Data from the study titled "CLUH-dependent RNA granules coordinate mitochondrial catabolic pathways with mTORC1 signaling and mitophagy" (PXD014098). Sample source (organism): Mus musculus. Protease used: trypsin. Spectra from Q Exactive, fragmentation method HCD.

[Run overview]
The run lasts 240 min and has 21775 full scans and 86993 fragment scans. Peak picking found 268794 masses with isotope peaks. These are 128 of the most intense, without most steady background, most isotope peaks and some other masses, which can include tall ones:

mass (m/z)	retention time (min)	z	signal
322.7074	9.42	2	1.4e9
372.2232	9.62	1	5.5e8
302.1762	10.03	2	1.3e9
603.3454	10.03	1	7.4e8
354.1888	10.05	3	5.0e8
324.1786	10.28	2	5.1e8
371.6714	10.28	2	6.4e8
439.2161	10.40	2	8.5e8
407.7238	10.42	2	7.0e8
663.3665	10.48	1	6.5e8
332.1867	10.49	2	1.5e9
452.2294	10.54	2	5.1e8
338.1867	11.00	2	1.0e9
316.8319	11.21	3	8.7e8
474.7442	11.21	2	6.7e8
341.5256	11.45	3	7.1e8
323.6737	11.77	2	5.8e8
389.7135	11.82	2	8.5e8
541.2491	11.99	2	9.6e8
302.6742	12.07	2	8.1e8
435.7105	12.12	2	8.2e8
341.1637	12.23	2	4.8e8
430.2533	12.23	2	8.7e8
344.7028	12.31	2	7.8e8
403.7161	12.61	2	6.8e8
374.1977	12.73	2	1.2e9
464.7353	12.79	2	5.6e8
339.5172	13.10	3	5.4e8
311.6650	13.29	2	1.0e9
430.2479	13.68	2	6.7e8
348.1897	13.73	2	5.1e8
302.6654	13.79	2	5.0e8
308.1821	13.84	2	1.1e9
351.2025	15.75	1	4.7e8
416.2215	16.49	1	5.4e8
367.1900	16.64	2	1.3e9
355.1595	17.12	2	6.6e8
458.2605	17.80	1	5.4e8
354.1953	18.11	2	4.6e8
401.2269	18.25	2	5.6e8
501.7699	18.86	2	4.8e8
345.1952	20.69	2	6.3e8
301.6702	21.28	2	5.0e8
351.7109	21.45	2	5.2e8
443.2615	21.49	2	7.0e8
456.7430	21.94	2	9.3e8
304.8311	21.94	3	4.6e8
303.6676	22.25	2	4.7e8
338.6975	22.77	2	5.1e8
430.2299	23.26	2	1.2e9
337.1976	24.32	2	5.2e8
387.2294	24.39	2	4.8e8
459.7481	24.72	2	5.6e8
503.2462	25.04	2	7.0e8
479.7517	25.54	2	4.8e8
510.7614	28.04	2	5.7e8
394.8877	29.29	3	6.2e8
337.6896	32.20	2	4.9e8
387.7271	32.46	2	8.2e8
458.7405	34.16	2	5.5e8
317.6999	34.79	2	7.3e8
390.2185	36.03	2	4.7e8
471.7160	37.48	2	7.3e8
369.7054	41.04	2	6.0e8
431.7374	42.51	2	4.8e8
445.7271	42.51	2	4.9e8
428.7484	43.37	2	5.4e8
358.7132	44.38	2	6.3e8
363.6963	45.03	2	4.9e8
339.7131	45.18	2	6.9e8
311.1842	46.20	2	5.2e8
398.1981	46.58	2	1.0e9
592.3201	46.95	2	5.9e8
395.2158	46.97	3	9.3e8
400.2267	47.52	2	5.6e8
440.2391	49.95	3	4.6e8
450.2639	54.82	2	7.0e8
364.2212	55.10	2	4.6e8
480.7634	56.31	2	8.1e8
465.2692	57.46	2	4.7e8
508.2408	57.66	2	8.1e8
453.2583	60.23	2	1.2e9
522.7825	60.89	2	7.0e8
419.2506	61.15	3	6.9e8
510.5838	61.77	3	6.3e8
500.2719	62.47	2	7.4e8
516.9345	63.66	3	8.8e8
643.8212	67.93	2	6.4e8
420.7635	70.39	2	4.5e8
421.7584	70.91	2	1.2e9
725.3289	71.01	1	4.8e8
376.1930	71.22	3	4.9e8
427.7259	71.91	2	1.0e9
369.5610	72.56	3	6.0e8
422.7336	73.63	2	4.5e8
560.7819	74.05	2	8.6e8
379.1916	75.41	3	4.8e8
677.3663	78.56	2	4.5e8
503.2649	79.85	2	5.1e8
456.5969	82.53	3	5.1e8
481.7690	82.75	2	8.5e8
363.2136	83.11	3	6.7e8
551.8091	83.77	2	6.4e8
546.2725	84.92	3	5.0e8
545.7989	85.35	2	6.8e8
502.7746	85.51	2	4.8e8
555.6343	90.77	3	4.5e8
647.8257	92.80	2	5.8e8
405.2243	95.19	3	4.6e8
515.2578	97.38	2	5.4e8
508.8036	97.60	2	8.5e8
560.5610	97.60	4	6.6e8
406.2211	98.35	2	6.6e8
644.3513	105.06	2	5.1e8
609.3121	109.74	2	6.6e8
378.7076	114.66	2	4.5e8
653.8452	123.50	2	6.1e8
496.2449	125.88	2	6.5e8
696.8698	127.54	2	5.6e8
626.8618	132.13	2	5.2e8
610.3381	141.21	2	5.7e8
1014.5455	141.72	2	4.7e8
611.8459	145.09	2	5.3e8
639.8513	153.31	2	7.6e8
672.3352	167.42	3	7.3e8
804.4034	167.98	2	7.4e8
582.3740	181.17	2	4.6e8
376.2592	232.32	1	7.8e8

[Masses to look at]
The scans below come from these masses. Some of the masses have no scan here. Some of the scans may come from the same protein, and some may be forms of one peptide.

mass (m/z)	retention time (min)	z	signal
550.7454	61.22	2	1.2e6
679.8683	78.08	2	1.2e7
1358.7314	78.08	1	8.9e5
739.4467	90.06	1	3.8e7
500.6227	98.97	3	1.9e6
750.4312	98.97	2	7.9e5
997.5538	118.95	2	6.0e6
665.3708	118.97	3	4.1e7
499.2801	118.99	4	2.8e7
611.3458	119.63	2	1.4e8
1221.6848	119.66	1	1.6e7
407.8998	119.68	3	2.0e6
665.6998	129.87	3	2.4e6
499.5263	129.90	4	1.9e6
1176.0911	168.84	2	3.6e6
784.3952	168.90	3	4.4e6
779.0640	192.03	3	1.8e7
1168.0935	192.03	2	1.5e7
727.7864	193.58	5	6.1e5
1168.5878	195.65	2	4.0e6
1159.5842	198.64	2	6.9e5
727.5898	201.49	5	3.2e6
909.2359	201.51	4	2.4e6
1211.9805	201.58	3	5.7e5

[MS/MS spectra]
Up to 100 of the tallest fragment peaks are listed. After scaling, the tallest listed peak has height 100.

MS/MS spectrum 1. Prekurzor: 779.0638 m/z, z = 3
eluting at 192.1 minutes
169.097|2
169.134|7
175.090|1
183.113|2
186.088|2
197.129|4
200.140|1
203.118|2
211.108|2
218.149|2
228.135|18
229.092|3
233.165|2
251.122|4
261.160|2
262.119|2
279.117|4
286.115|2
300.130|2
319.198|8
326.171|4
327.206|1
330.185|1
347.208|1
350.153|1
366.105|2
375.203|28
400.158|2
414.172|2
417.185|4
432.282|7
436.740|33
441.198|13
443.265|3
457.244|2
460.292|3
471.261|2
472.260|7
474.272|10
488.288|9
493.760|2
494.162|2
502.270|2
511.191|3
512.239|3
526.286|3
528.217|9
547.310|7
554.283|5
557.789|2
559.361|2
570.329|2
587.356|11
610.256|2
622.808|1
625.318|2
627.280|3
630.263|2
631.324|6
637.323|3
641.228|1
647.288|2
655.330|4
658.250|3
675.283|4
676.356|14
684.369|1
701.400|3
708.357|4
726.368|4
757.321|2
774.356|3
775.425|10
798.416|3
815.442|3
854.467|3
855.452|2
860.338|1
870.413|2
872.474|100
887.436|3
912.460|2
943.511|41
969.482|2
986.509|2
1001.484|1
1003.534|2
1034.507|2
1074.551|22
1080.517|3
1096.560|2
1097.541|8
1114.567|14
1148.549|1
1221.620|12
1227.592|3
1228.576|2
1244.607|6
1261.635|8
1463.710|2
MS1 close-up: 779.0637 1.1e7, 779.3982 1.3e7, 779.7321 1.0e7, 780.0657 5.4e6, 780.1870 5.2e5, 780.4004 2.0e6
Best hit: INFLVNNGGGQFMAPVEDITAK
ID confidence: near certain, 99%
Competing matches: none
Ions assigned: 169.10 int AP, 169.13 int PV-CO, 186.09 int GQ, 197.13 int PV, 200.14 a2, 211.11 b2-NH3, 218.15 y2, 228.14 b2, 229.09 int NN, 233.17 int FL-CO, 251.12 int FM-CO, 261.16 int FL, 262.12 int NF, 279.12 int FM, 286.12 int NNG, 300.13 int GGGQ, 319.20 y3, 326.17 int PVE, 327.21 int LVN, 347.21 a3, 350.15 int FMA, 375.20 b3, 432.28 y4, 436.74 y8++, 441.20 int PVED, 460.29 a4, 471.26 b4-NH3, 472.26 y9++, 474.27 int NFLV, 488.29 b4, 547.31 y5, 554.28 int PVEDI, 559.36 a5, 570.33 b5-NH3, 587.36 b5, 655.33 int PVEDIT, 676.36 y6, 684.37 b6-NH3, 701.40 b6, 775.43 y7, 798.42 b7-NH3, 815.44 b7, 912.46 b9-NH3, 943.51 y9, 969.48 b10-NH3, 986.51 b10, 1074.55 y10, 1096.56 b11-H2O, 1097.54 b11-NH3, 1114.57 b11, 1221.62 y11, 1244.61 b12-NH3, 1261.64 b12, 1463.71 b14

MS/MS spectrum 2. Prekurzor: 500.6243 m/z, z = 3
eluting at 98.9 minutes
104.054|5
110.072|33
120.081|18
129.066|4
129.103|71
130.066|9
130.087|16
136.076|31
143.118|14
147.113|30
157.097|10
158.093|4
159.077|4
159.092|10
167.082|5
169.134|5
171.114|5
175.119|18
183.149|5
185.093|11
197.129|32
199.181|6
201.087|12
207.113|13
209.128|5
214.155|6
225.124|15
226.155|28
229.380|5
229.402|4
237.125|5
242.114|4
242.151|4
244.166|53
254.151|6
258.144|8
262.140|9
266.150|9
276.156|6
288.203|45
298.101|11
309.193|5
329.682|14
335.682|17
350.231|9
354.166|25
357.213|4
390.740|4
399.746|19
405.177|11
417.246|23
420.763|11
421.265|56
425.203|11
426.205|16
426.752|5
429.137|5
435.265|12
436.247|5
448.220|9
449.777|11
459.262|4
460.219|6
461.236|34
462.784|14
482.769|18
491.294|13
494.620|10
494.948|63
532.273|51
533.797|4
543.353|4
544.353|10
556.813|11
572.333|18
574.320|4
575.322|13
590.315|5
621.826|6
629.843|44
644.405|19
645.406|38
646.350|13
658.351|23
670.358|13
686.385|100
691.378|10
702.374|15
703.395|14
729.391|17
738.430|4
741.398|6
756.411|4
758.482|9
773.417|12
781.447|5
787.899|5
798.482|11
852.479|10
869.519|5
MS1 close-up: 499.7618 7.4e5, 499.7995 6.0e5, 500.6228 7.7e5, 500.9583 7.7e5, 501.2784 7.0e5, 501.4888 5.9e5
Best hit: KLDRLTAAVDELR
ID confidence: near certain, 99%
Competing matches: none
Ions assigned: 158.09 y1-NH3, 175.12 y1, 209.13 y3++, 242.15 int AAV, 288.20 y2, 357.21 b3, 390.74 b7-H2O++, 399.75 b7++, 417.25 y3, 426.75 b8-NH3++, 435.27 b8++, 494.62 p-H2O+++, 494.95 p-NH3+++, 532.27 y4, 533.80 b10-NH3++, 572.33 y10++, 629.84 y11++, 686.39 y12++, 702.37 y6, 773.42 y7, 798.48 b7, 869.52 b8

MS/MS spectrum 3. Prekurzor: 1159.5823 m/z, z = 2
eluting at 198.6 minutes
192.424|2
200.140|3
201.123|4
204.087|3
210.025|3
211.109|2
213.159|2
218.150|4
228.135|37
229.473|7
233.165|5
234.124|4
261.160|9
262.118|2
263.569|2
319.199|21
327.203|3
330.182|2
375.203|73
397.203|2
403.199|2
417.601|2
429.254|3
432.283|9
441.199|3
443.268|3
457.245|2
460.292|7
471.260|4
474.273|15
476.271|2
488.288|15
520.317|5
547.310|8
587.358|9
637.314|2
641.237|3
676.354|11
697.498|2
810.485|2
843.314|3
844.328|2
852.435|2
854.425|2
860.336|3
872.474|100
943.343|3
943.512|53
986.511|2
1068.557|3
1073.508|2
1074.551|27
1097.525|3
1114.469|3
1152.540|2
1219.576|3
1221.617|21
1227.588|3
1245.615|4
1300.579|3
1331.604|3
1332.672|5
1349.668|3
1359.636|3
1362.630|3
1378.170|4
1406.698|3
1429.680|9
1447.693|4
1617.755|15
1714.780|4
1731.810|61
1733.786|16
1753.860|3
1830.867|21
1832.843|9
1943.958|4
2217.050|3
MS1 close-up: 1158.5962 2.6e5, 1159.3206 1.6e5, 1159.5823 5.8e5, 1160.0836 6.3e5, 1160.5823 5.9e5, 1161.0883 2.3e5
Compared with scan 1, this peptide measures about 17.02 Da lighter. The peaks in common include scan 1's y2, y3, y4, y5, y6, y9, y10 and y11.
Best hit: INFLVNN[-17.0265]GGGQFMAPVEDITAK
ID confidence: likely, 65%
Competing matches: INFLVN[-17.0265]NGGGQFMAPVEDITAK [long shot, 5%]
Ions assigned, assuming the first: 200.14 a2, 201.12 y2-NH3, 211.11 b2-NH3, 213.16 int LV, 218.15 y2, 228.14 b2, 233.17 int FL-CO, 234.12 int NF-CO, 261.16 int FL, 262.12 int NF, 319.20 y3, 327.20 int LVN, 375.20 b3, 432.28 y4, 441.20 int PVED, 460.29 a4, 471.26 b4-NH3, 474.27 int NFLV, 488.29 b4, 547.31 y5, 587.36 b5, 676.35 y6, 872.47 y8, 943.51 y9, 1074.55 y10, 1221.62 y11, 1227.59 b12-NH3, 1349.67 y12, 1406.70 y13, 1617.76 y16, 1714.78 y17-NH3, 1731.81 y17, 1830.87 y18, 1943.96 y19

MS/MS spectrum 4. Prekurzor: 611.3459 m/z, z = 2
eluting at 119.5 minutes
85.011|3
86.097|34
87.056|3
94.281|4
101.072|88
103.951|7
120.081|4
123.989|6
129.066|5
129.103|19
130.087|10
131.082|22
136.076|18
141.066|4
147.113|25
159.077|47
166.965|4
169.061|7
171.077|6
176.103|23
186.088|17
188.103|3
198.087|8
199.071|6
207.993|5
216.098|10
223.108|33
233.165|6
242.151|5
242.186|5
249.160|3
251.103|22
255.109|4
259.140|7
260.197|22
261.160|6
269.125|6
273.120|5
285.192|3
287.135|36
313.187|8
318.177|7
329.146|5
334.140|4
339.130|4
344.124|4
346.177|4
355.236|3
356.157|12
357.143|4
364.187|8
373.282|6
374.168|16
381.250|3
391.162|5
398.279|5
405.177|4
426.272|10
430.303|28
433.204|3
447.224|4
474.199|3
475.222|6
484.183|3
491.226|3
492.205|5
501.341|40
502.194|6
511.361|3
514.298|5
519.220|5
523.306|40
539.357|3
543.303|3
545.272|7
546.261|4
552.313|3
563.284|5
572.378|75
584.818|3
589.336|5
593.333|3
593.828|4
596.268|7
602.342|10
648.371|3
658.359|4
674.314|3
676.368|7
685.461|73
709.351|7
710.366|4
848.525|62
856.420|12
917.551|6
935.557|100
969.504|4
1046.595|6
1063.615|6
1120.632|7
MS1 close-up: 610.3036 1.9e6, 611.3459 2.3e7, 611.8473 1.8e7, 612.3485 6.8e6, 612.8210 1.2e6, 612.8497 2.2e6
Best hit: TGQSYLAAGLLK
ID confidence: near certain, 99%
Competing matches: none
Ions assigned: 86.10 Imm-L/I, 101.07 Imm-Q, 129.07 int AG, 129.10 y1-H2O, 130.09 y1-NH3, 131.08 a2, 136.08 Imm-Y, 141.07 b2-H2O, 147.11 y1, 159.08 b2, 186.09 int GQ, 188.10 int QS-CO, 198.09 int QS-H2O, 216.10 int QS, 223.11 int SY-CO, 242.15 int AGL, 242.19 y2-H2O, 251.10 int SY, 255.11 int GQS-H2O, 259.14 a3, 260.20 y2, 269.13 b3-H2O, 273.12 int GQS, 287.14 b3, 313.19 int LAAG, 346.18 int SYL-H2O, 355.24 int AGLL, 356.16 b4-H2O, 357.14 b4-NH3, 364.19 int SYL, 373.28 y3, 374.17 b4, 430.30 y4, 501.34 y5, 519.22 b5-H2O, 523.31 y10-H2O++, 552.31 y11-NH3++, 572.38 y6, 602.34 p-H2O++, 685.46 y7, 848.53 y8, 917.55 y9-H2O, 935.56 y9, 1046.60 y10-NH3, 1063.62 y10, 1120.63 y11

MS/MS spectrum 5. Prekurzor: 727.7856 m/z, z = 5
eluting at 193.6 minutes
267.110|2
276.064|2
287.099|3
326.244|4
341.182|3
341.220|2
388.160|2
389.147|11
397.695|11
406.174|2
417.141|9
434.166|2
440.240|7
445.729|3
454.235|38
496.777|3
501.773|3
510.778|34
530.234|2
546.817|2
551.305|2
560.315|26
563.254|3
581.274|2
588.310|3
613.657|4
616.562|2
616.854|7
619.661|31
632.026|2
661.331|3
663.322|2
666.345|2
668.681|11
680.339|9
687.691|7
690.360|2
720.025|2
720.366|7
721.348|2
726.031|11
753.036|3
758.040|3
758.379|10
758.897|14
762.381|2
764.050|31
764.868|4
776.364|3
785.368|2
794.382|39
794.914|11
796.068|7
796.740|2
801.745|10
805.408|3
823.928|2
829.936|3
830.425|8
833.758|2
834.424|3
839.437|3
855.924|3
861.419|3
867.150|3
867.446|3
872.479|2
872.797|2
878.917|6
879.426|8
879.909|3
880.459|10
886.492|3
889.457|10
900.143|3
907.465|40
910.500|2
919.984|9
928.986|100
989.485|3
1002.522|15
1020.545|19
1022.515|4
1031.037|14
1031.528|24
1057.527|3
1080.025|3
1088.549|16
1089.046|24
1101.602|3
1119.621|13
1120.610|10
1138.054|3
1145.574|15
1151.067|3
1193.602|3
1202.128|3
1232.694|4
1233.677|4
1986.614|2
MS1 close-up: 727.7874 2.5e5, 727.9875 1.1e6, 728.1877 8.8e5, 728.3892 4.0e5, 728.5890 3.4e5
Best hit: EHGGSIVNIIVLLNN[+0.9840]GFPTAAHTGAAREGVYNLTK
ID confidence: very likely, 95%
Competing matches: none
Ions assigned: 267.11 b2, 287.10 int NN[+0.9840]G, 326.24 int IIV, 341.18 int PTAA, 341.22 int NII, 397.70 b8++, 434.17 int NN[+0.9840]GF, 445.73 b9-NH3++, 454.24 b9++, 501.77 b10-H2O++, 510.78 b10++, 551.31 b11-H2O++, 560.32 b11++, 563.25 b6-H2O, 581.27 b6, 616.85 b12++, 619.66 y18+++, 668.68 y19+++, 680.34 b7, 687.69 y20+++, 690.36 y13++, 726.03 y21+++, 758.90 y14++, 764.05 y22+++, 776.36 b8-H2O, 794.38 b8, 801.75 y23+++, 829.94 y16++, 839.44 y24+++, 880.46 y17++, 889.46 b9-H2O, 907.47 b9, 919.98 y18-H2O++, 928.99 y18++, 1002.52 y19++, 1020.55 b10, 1022.52 y20-NH3++, 1031.04 y20++, 1080.03 y21-NH3++, 1088.55 y21++, 1089.05 y21++ M+1, 1101.60 b11-H2O, 1119.62 b11, 1145.57 y22++, 1193.60 y23-NH3++, 1202.13 y23++, 1232.69 b12

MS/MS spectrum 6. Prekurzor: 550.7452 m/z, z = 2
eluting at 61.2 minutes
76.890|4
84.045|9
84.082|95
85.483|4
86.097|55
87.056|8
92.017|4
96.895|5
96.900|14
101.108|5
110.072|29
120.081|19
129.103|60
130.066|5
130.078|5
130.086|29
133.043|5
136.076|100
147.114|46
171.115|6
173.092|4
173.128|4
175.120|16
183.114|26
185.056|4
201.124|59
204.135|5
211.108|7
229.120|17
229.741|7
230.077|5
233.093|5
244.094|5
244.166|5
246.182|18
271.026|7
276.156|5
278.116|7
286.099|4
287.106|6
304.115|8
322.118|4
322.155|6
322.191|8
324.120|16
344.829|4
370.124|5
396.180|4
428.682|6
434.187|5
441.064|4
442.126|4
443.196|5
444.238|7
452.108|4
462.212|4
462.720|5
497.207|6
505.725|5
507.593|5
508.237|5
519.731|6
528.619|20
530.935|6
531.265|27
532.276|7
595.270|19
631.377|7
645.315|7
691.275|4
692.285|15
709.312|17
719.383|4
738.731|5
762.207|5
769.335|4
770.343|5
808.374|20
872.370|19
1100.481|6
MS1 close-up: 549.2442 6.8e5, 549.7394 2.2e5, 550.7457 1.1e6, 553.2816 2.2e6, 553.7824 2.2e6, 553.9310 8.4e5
Best hit: EVYNSWM[+15.9949]R
ID confidence: near certain, 99%
Competing matches: none
Ions assigned: 84.05 Imm-E-H2O, 87.06 Imm-N, 136.08 Imm-Y, 175.12 y1, 201.12 a2, 211.11 b2-H2O, 229.12 b2, 322.16 y2, 444.24 y3-CH4SO, 508.24 y3, 595.27 y4, 645.32 y5-CH4SO, 692.29 y5-NH3, 709.31 y5, 808.37 y6-CH4SO, 872.37 y6, 1100.48 p

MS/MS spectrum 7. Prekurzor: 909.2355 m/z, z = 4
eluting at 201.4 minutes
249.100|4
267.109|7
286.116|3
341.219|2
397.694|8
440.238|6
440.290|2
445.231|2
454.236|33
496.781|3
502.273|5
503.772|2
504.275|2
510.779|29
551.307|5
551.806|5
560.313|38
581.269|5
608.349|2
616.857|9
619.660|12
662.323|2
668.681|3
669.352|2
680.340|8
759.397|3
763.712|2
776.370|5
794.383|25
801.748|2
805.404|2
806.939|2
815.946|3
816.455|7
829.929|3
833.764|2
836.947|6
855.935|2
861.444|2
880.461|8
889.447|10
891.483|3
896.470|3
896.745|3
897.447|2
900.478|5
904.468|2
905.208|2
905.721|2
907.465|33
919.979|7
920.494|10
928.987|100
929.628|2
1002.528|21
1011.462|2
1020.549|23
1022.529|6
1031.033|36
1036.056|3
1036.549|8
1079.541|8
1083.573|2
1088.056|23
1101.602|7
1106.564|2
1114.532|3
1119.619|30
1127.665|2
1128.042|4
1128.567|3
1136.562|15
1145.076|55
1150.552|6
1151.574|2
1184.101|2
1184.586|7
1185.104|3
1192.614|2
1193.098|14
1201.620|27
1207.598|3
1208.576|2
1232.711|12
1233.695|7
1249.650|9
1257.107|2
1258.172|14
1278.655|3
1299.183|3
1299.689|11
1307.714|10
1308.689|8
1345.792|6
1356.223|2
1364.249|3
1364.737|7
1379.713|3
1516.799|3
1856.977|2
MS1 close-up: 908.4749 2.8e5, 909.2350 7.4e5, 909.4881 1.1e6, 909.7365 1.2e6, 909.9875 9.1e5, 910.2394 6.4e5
Against scan 5, this peptide measures about 0.98 Da lighter. Recurring here: that scan's b12++, y16++, y17++, y18++, y18+++, y19++, y19+++ and y20++. Shifted by that mass, divided by the ion's charge: that scan's y21++ to 1088.06, y22++ to 1145.08, y22+++ to 763.71, y23++ to 1201.62.
Best hit: EHGGSIVNIIVLLNNGFPTAAHTGAAREGVYNLTK
ID confidence: near certain, 99%
Competing matches: none
Ions assigned: 249.10 b2-H2O, 267.11 b2, 286.12 int NNG, 341.22 int NII, 397.69 b8++, 440.29 int IVNI, 445.23 b9-H2O++, 454.24 b9++, 502.27 b10-NH3++, 510.78 b10++, 551.31 b11-H2O++, 551.81 b11-NH3++, 560.31 b11++, 581.27 b6, 608.35 b12-NH3++, 616.86 b12++, 619.66 y18+++, 662.32 b7-H2O, 668.68 y19+++, 680.34 b7, 763.71 y22+++, 776.37 b8-H2O, 794.38 b8, 806.94 b16-H2O++, 815.95 b16++, 829.93 y16++, 880.46 y17++, 889.45 b9-H2O, 907.47 b9, 919.98 y18-H2O++, 928.99 y18++, 1002.53 y19++, 1020.55 b10, 1022.53 y20-NH3++, 1031.03 y20++, 1079.54 y21-NH3++, 1088.06 y21++, 1101.60 b11-H2O, 1119.62 b11, 1136.56 y22-NH3++, 1145.08 y22++, 1192.61 y23-H2O++, 1193.10 y23-NH3++, 1201.62 y23++, 1232.71 b12, 1249.65 y24-NH3++, 1258.17 y24++, 1299.18 y25-NH3++, 1307.71 y25++, 1345.79 b13, 1356.22 b27++, 1364.25 y26++, 1379.71 y13, 1516.80 y14, 1856.98 y18

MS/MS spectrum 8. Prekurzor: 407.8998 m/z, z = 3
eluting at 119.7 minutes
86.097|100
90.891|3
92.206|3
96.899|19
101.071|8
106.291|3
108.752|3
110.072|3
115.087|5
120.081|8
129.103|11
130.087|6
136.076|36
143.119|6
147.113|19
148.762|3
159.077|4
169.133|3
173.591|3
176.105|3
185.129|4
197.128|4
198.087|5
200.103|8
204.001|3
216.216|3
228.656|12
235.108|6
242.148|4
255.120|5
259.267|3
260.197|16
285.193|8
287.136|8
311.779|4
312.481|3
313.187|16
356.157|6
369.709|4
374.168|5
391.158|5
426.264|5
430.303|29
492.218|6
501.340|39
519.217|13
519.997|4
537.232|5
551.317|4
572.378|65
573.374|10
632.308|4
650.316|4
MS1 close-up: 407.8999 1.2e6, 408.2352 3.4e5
The same neutral mass as scan 4, at another charge and at about the same time. Shared peaks include that scan's b2, b3, b4, y1, y2, y4, y5 and y6.
Best hit: TGQSYLAAGLLK
ID confidence: near certain, 99%
Competing matches: none
Ions assigned: 86.10 Imm-L/I, 101.07 Imm-Q, 129.10 y1-H2O, 130.09 y1-NH3, 136.08 Imm-Y, 147.11 y1, 159.08 b2, 185.13 int LA, 200.10 int AAG, 260.20 y2, 287.14 b3, 313.19 int LAAG, 356.16 b4-H2O, 374.17 b4, 430.30 y4, 501.34 y5, 519.22 b5-H2O, 537.23 b5, 572.38 y6, 632.31 b6-H2O, 650.32 b6

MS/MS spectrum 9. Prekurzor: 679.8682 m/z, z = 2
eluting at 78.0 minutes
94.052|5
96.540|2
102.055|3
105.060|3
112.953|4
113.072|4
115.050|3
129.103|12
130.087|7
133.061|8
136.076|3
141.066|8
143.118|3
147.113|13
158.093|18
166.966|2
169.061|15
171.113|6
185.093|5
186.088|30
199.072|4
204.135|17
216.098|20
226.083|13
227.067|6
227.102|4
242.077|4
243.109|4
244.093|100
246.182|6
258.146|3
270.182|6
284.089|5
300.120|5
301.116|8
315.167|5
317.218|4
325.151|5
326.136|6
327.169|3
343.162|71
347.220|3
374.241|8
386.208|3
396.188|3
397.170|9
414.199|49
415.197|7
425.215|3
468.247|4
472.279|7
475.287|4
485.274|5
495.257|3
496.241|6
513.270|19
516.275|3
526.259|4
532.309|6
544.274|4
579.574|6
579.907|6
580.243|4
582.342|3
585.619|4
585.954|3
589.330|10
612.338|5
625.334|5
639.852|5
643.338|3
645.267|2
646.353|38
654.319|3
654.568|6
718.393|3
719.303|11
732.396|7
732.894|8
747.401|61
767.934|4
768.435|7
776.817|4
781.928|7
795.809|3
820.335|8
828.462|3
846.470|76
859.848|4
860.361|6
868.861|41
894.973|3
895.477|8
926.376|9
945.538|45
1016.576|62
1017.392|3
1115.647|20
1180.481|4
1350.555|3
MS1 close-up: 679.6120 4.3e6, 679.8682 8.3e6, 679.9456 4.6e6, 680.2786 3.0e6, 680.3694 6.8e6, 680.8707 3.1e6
Best hit: NQ[+0.9840]VAVVTGGGTGIGK
ID confidence: very likely, 85%
Competing matches: N[+0.9840]QVAVVTGGGTGIGK [long shot, 15%]
Ions assigned, assuming the first: 115.05 int GG, 129.10 y1-H2O, 130.09 y1-NH3, 143.12 int VA-CO, 147.11 y1, 171.11 int VA, 204.14 y2, 216.10 a2, 226.08 b2-H2O, 227.07 b2-NH3, 244.09 b2, 258.15 int VTG, 270.18 int VAV, 315.17 a3, 317.22 y3, 325.15 b3-H2O, 326.14 b3-NH3, 343.16 b3, 374.24 y4, 396.19 b4-H2O, 397.17 b4-NH3, 414.20 b4, 475.29 y5, 485.27 a5, 495.26 b5-H2O, 496.24 b5-NH3, 513.27 b5, 532.31 y6, 589.33 y7, 612.34 b6, 646.35 y8, 747.40 y9, 828.46 y10-H2O, 846.47 y10, 945.54 y11, 1016.58 y12, 1115.65 y13

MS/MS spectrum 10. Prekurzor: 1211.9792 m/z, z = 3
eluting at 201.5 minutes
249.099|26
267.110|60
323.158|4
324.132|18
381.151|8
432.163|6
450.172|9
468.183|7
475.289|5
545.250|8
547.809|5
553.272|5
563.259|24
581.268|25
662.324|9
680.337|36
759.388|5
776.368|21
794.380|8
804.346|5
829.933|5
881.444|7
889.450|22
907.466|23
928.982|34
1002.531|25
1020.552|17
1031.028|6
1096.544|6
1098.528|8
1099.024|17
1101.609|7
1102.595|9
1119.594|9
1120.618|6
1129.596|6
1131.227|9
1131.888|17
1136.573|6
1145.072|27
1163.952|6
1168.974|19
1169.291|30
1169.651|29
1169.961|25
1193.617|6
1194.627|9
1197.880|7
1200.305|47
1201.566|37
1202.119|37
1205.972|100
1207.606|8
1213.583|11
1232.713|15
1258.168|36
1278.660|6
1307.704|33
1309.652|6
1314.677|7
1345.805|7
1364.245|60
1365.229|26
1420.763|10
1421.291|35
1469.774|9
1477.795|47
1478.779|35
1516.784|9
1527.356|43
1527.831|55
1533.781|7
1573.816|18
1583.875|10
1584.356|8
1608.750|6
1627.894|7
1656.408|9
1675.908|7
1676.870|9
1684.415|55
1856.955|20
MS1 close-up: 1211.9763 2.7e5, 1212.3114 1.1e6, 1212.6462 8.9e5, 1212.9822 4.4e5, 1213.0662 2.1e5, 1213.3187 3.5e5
Same neutral mass as scan 7, in a different charge state and at about the same time. Shared peaks include scan 7's y18, y18++, y19++, y20++, y22++, y24++, y25++ and y26++.
Best hit: EHGGSIVNIIVLLNNGFPTAAHTGAAREGVYNLTK
ID confidence: near certain, 99%
Competing matches: none
Ions assigned: 249.10 b2-H2O, 267.11 b2, 324.13 b3, 381.15 b4, 450.17 b5-H2O, 468.18 b5, 475.29 y4, 553.27 a6, 563.26 b6-H2O, 581.27 b6, 662.32 b7-H2O, 680.34 b7, 776.37 b8-H2O, 794.38 b8, 829.93 y16++, 889.45 b9-H2O, 907.47 b9, 928.98 y18++, 1002.53 y19++, 1020.55 b10, 1031.03 y20++, 1101.61 b11-H2O, 1102.60 b11-NH3, 1136.57 y22-NH3++, 1145.07 y22++, 1205.97 p-H2O+++, 1232.71 b12, 1258.17 y24++, 1278.66 y12, 1307.70 y25++, 1345.81 b13, 1364.25 y26++, 1420.76 b28++, 1477.80 y28++, 1516.78 y14, 1527.36 y29++, 1583.88 y30++, 1675.91 y33-NH3++, 1684.42 y33++, 1856.96 y18

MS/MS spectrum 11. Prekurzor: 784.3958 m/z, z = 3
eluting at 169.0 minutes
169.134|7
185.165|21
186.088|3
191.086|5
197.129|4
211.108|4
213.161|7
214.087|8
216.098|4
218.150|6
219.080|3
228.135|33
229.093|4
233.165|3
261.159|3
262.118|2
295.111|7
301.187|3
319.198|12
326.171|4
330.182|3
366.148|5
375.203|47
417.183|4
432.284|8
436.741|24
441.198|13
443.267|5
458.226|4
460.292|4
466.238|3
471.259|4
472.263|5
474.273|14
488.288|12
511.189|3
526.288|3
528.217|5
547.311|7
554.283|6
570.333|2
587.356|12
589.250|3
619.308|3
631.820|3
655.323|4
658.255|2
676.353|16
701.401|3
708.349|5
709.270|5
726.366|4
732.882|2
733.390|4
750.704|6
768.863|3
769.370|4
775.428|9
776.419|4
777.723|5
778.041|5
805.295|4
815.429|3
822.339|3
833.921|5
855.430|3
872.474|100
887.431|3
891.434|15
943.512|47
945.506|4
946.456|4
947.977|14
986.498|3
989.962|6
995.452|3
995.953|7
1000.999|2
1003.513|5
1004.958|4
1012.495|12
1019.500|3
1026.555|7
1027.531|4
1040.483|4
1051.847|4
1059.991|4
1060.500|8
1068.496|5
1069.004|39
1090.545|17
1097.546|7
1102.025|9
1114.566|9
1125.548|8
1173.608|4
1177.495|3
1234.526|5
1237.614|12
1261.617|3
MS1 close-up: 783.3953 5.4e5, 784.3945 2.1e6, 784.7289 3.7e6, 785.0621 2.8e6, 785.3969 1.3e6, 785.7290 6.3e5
Relative to scan 1, this peptide measures about 16.00 Da heavier. Recurring here: scan 1's y3, y4, y5, y6, y7, y8++, y9 and y9++. Shifted by that mass: scan 1's y10 to 1090.55, y11 to 1237.61.
Best hit: INFLVNNGGGQFM[+15.9949]APVEDITAK
ID confidence: near certain, 99%
Competing matches: none
Ions assigned: 169.13 int PV-CO, 185.17 int LV-CO, 186.09 int GQ, 191.09 int M[+15.9949]A-CO, 197.13 int PV, 211.11 b2-NH3, 213.16 int LV, 218.15 y2, 219.08 int M[+15.9949]A, 228.14 b2, 229.09 int NN, 233.17 int FL-CO, 261.16 int FL, 262.12 int NF, 295.11 int FM[+15.9949], 301.19 y3-H2O, 319.20 y3, 326.17 int PVE, 366.15 int FM[+15.9949]A, 375.20 b3, 432.28 y4, 436.74 y8++, 441.20 int PVED, 460.29 a4, 471.26 b4-NH3, 472.26 y9++, 474.27 int NFLV, 488.29 b4, 547.31 y5, 554.28 int PVEDI, 570.33 b5-NH3, 587.36 b5, 619.31 y11++, 676.35 y6, 701.40 b6, 775.43 y7, 855.43 b8-NH3, 872.47 b8, 943.51 y9, 986.50 b10, 1026.56 y10-CH4SO, 1090.55 y10, 1097.55 b11-NH3, 1114.57 b11, 1237.61 y11

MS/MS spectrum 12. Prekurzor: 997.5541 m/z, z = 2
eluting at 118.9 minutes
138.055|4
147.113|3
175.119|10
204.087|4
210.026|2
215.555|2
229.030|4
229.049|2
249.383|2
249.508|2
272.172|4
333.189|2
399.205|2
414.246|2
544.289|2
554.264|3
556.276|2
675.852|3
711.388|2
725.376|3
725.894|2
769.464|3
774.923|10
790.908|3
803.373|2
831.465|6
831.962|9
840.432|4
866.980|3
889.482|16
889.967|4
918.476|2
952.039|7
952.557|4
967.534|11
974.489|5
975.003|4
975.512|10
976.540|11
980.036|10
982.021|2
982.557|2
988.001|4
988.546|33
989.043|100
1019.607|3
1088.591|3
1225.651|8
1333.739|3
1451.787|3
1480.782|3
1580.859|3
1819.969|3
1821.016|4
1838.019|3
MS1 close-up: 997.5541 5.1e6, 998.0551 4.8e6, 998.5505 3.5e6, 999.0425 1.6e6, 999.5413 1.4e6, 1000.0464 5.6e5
Best hit: AVSRELLHLGC[+57.0215]NVVIASR
ID confidence: near certain, 99%
Competing matches: none
Ions assigned: 175.12 y1, 333.19 y3, 414.25 b4, 675.85 b12++, 725.38 b13++, 769.46 b7, 774.92 b14++, 831.47 b15++, 831.96 b15++ M+1, 866.98 b16++, 889.48 b8-NH3, 918.48 y8, 975.51 y9, 988.55 p-H2O++, 989.04 p-NH3++, 1019.61 b9, 1088.59 y10, 1225.65 y11, 1580.86 y14, 1819.97 b17

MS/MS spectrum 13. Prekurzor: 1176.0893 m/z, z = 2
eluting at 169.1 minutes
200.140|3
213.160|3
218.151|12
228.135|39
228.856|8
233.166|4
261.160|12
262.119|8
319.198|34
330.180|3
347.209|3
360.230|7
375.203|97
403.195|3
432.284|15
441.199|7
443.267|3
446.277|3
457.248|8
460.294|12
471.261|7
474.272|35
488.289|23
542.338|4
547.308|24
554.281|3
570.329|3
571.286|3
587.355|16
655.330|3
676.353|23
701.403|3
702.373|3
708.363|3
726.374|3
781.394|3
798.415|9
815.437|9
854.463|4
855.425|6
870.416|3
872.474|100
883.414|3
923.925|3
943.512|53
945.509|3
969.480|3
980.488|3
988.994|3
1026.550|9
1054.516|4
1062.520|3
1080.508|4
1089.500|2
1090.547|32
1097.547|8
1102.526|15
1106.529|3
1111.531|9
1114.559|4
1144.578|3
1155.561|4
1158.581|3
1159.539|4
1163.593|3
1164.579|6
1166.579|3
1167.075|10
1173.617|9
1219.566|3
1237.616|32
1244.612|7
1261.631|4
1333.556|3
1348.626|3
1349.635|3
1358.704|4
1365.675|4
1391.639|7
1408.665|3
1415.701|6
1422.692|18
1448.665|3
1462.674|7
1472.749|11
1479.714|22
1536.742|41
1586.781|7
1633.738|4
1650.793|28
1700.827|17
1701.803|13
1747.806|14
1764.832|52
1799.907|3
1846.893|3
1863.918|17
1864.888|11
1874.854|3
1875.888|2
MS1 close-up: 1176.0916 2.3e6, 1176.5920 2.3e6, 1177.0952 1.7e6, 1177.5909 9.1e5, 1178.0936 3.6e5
Same neutral mass as scan 11, at another charge and at about the same time. Recurring here: that scan's y2, y3, y4, y5, y6, y9, y10 and y11.
Best hit: INFLVNNGGGQFM[+15.9949]APVEDITAK
ID confidence: near certain, 99%
Competing matches: none
Ions assigned: 200.14 a2, 213.16 int LV, 218.15 y2, 228.14 b2, 233.17 int FL-CO, 261.16 int FL, 262.12 int NF, 319.20 y3, 347.21 a3, 360.23 int FLV, 375.20 b3, 432.28 y4, 441.20 int PVED, 460.29 a4, 471.26 b4-NH3, 474.27 int NFLV, 488.29 b4, 547.31 y5, 554.28 int PVEDI, 570.33 b5-NH3, 587.36 b5, 655.33 int PVEDIT, 676.35 y6, 701.40 b6, 798.42 b7-NH3, 815.44 b7, 854.46 b8-H2O, 855.43 b8-NH3, 872.47 b8, 923.93 y18-NH3++, 943.51 y9, 969.48 b10-NH3, 980.49 y19-NH3++, 988.99 y19++, 1026.55 y10-CH4SO, 1062.52 y20++, 1090.55 y10, 1097.55 b11-NH3, 1114.56 b11, 1167.08 p-H2O++, 1173.62 y11-CH4SO, 1237.62 y11, 1244.61 b12-NH3, 1261.63 b12, 1348.63 y12-NH3, 1349.64 y12-NH3 M+1, 1358.70 y13-CH4SO, 1365.68 y12, 1391.64 b13-NH3, 1408.67 b13, 1415.70 b14-CH4SO, 1422.69 y13, 1462.67 b14-NH3, 1472.75 y15-CH4SO, 1479.71 b14, 1536.74 y15, 1586.78 y16-CH4SO, 1633.74 y16-NH3, 1650.79 y16, 1700.83 y17-CH4SO, 1747.81 y17-NH3, 1764.83 y17, 1799.91 y18-CH4SO, 1846.89 y18-NH3, 1863.92 y18

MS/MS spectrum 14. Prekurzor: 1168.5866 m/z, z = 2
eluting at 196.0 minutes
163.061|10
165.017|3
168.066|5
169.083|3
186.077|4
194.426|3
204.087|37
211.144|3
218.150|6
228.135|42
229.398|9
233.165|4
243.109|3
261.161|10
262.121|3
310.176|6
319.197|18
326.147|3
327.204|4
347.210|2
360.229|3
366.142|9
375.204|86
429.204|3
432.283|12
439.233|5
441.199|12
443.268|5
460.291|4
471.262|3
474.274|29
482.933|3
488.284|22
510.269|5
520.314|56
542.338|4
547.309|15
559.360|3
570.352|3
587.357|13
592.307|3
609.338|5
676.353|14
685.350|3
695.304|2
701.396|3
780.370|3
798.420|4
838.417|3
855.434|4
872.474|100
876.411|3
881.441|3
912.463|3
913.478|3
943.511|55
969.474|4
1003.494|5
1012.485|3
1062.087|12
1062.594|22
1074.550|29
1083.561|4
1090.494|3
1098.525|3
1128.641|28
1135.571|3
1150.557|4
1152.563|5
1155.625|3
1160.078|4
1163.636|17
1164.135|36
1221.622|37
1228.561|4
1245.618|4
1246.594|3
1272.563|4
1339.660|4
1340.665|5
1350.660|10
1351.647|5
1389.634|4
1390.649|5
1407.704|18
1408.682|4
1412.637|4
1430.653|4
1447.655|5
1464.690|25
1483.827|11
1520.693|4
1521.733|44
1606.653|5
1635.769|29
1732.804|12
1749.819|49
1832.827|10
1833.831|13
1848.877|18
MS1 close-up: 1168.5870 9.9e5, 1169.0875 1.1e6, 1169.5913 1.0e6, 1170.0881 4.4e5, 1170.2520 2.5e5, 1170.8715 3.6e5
Relative to scan 1, the neutral mass is about 0.99 Da heavier. Shared peaks include scan 1's y2, y3, y4, y5, y6, y9, y10 and y11. Shifted by that mass: scan 1's b14 to 1464.69.
Best hit: INFLVNNGGGQ[+0.9840]FMAPVEDITAK
ID confidence: near certain, 99%
Competing matches: none
Ions assigned: 218.15 y2, 228.14 b2, 233.17 int FL-CO, 261.16 int FL, 262.12 int NF, 319.20 y3, 327.20 int LVN, 347.21 a3, 360.23 int FLV, 375.20 b3, 432.28 y4, 441.20 int PVED, 460.29 a4, 471.26 b4-NH3, 474.27 int NFLV, 488.28 b4, 547.31 y5, 559.36 a5, 587.36 b5, 676.35 y6, 701.40 b6, 798.42 b7-NH3, 855.43 b8-NH3, 912.46 b9-NH3, 943.51 y9, 969.47 b10-NH3, 1074.55 y10, 1098.53 b11-NH3, 1160.08 p-NH3++, 1221.62 y11, 1350.66 y12, 1390.65 y13-NH3, 1447.66 b14-NH3, 1464.69 b14, 1521.73 y15, 1635.77 y16, 1732.80 y17-NH3, 1749.82 y17, 1848.88 y18

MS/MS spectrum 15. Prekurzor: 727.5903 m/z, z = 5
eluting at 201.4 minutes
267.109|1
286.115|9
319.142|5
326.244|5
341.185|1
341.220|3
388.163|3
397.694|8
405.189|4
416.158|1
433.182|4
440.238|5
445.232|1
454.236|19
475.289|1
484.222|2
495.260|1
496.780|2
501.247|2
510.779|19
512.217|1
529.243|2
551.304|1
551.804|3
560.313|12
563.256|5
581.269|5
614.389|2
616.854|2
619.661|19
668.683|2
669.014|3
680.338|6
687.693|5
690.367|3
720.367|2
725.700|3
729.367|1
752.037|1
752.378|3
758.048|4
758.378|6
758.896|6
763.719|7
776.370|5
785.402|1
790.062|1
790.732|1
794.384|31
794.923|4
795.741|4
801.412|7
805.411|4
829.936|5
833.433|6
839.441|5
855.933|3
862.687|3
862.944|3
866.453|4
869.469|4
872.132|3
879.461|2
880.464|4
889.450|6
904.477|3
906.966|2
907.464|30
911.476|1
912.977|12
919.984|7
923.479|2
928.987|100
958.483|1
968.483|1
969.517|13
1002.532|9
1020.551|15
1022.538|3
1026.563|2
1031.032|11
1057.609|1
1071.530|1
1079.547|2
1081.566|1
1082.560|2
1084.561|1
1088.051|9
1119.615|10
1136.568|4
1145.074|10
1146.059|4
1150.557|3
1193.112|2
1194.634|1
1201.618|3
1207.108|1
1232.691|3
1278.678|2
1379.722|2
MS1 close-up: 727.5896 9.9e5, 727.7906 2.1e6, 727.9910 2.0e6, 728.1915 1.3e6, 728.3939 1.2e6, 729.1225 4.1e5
Same neutral mass as scan 10, at another charge and at about the same time. The peaks in common include that scan's b9, b10, y4, y12, y16++, y18++, y20++ and y22++.
Best hit: EHGGSIVNIIVLLNNGFPTAAHTGAAREGVYNLTK
ID confidence: near certain, 99%
Competing matches: none
Ions assigned: 267.11 b2, 286.12 int NNG, 319.14 int NGF, 326.24 int IIV, 341.19 int PTAA, 341.22 int NII, 397.69 b8++, 433.18 int NNGF, 445.23 b9-H2O++, 454.24 b9++, 475.29 y4, 510.78 b10++, 551.30 b11-H2O++, 551.80 b11-NH3++, 560.31 b11++, 563.26 b6-H2O, 581.27 b6, 616.85 b12++, 619.66 y18+++, 668.68 y19+++, 669.01 y19+++ M+1, 680.34 b7, 687.69 y20+++, 690.37 y13++, 725.70 y21+++, 758.90 y14++, 763.72 y22+++, 776.37 b8-H2O, 794.38 b8, 801.41 y23+++, 829.94 y16++, 872.13 y25+++, 880.46 y17++, 889.45 b9-H2O, 907.46 b9, 919.98 y18-H2O++, 923.48 y8, 928.99 y18++, 1020.55 b10, 1031.03 y20++, 1079.55 y21-NH3++, 1088.05 y21++, 1119.62 b11, 1136.57 y22-NH3++, 1145.07 y22++, 1193.11 y23-NH3++, 1201.62 y23++, 1278.68 y12, 1379.72 y13

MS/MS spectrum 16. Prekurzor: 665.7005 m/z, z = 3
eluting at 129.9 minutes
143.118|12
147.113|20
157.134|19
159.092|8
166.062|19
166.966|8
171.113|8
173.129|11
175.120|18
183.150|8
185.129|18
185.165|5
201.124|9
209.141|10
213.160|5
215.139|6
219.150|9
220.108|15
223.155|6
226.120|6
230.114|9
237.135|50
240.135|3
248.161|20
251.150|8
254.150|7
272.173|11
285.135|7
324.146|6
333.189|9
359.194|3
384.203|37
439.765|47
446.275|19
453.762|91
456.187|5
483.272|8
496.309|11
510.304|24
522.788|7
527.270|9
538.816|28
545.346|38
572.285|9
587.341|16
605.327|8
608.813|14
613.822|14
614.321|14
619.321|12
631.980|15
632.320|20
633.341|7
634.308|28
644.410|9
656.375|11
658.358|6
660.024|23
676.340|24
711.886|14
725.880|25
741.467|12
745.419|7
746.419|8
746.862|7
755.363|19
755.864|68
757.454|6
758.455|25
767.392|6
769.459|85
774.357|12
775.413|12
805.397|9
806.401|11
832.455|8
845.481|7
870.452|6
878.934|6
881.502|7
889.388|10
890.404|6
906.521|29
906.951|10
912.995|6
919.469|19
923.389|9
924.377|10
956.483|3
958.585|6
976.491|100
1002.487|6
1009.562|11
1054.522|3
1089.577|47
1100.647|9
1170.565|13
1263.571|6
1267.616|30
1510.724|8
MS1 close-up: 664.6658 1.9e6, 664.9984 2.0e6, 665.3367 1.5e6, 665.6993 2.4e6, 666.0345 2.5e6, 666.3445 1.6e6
Against scan 12, this peptide measures about 0.99 Da heavier. The peaks in common include scan 12's b7, y1 and y3. Moved by the same mass, divided by the ion's charge: scan 12's b12++ to 676.34, b13++ to 725.88, b14++ to 775.41, y8 to 919.47, y9 to 976.49.
Best hit: AVSRELLHLGC[+57.0215]N[+0.9840]VVIASR
ID confidence: very likely, 95%
Competing matches: none
Ions assigned: 143.12 a2, 157.13 int IA-CO, 171.11 b2, 175.12 y1, 185.13 int IA, 185.17 int VI-CO, 213.16 int VI, 223.16 int LH-CO, 240.14 b3-H2O, 251.15 int LH, 333.19 y3, 446.28 y4, 453.76 b8++, 510.30 b9++, 538.82 b10++, 545.35 y5, 613.82 y11++, 614.32 y11++ M+1, 644.41 y6, 656.38 b6, 660.02 p-NH3+++, 676.34 b12++, 725.88 b13++, 741.47 a7, 769.46 b7, 775.41 b14++, 906.52 b8, 913.00 y16++, 919.47 y8, 976.49 y9, 1089.58 y10

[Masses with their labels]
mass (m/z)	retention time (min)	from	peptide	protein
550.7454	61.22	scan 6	EVYNSWM[+15.9949]R	Pecr
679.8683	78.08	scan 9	NQ[+0.9840]VAVVTGGGTGIGK (site uncertain)	Pecr
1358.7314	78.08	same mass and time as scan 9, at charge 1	NQ[+0.9840]VAVVTGGGTGIGK (site uncertain)	Pecr
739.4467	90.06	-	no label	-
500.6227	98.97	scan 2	KLDRLTAAVDELR	Pecr
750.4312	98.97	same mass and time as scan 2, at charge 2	KLDRLTAAVDELR	Pecr
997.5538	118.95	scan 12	AVSRELLHLGC[+57.0215]NVVIASR	Pecr
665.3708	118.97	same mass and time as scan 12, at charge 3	AVSRELLHLGC[+57.0215]NVVIASR	Pecr
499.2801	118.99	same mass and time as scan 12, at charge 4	AVSRELLHLGC[+57.0215]NVVIASR	Pecr
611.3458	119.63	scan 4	TGQSYLAAGLLK	Pecr
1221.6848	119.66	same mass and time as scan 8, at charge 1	TGQSYLAAGLLK	Pecr
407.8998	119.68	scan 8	TGQSYLAAGLLK	Pecr
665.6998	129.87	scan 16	AVSRELLHLGC[+57.0215]N[+0.9840]VVIASR	Pecr
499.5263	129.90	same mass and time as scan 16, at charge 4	AVSRELLHLGC[+57.0215]N[+0.9840]VVIASR	Pecr
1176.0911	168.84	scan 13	INFLVNNGGGQFM[+15.9949]APVEDITAK	Pecr
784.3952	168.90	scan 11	INFLVNNGGGQFM[+15.9949]APVEDITAK	Pecr
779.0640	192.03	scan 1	INFLVNNGGGQFMAPVEDITAK	Pecr
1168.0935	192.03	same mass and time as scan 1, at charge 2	INFLVNNGGGQFMAPVEDITAK	Pecr
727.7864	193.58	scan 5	EHGGSIVNIIVLLNN[+0.9840]GFPTAAHTGAAREGVYNLTK	Pecr
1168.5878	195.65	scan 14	INFLVNNGGGQ[+0.9840]FMAPVEDITAK	Pecr
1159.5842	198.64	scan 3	INFLVNN[-17.0265]GGGQFMAPVEDITAK (uncertain)	Pecr, if the peptide is right
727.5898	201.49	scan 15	EHGGSIVNIIVLLNNGFPTAAHTGAAREGVYNLTK	Pecr
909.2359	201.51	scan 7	EHGGSIVNIIVLLNNGFPTAAHTGAAREGVYNLTK	Pecr
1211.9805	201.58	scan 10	EHGGSIVNIIVLLNNGFPTAAHTGAAREGVYNLTK	Pecr

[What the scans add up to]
- Scans 1, 2, 4, 5, 6, 7, 8, 9, 10, 11, 12, 13, 14, 15 and 16: 7 peptides of Peroxisomal trans-2-enoyl-CoA reductase (Pecr, Q99MZ7). These scans cover residues 6-63, 101-122 and 141-183 of its 303 residues. Scan 3 may belong here too.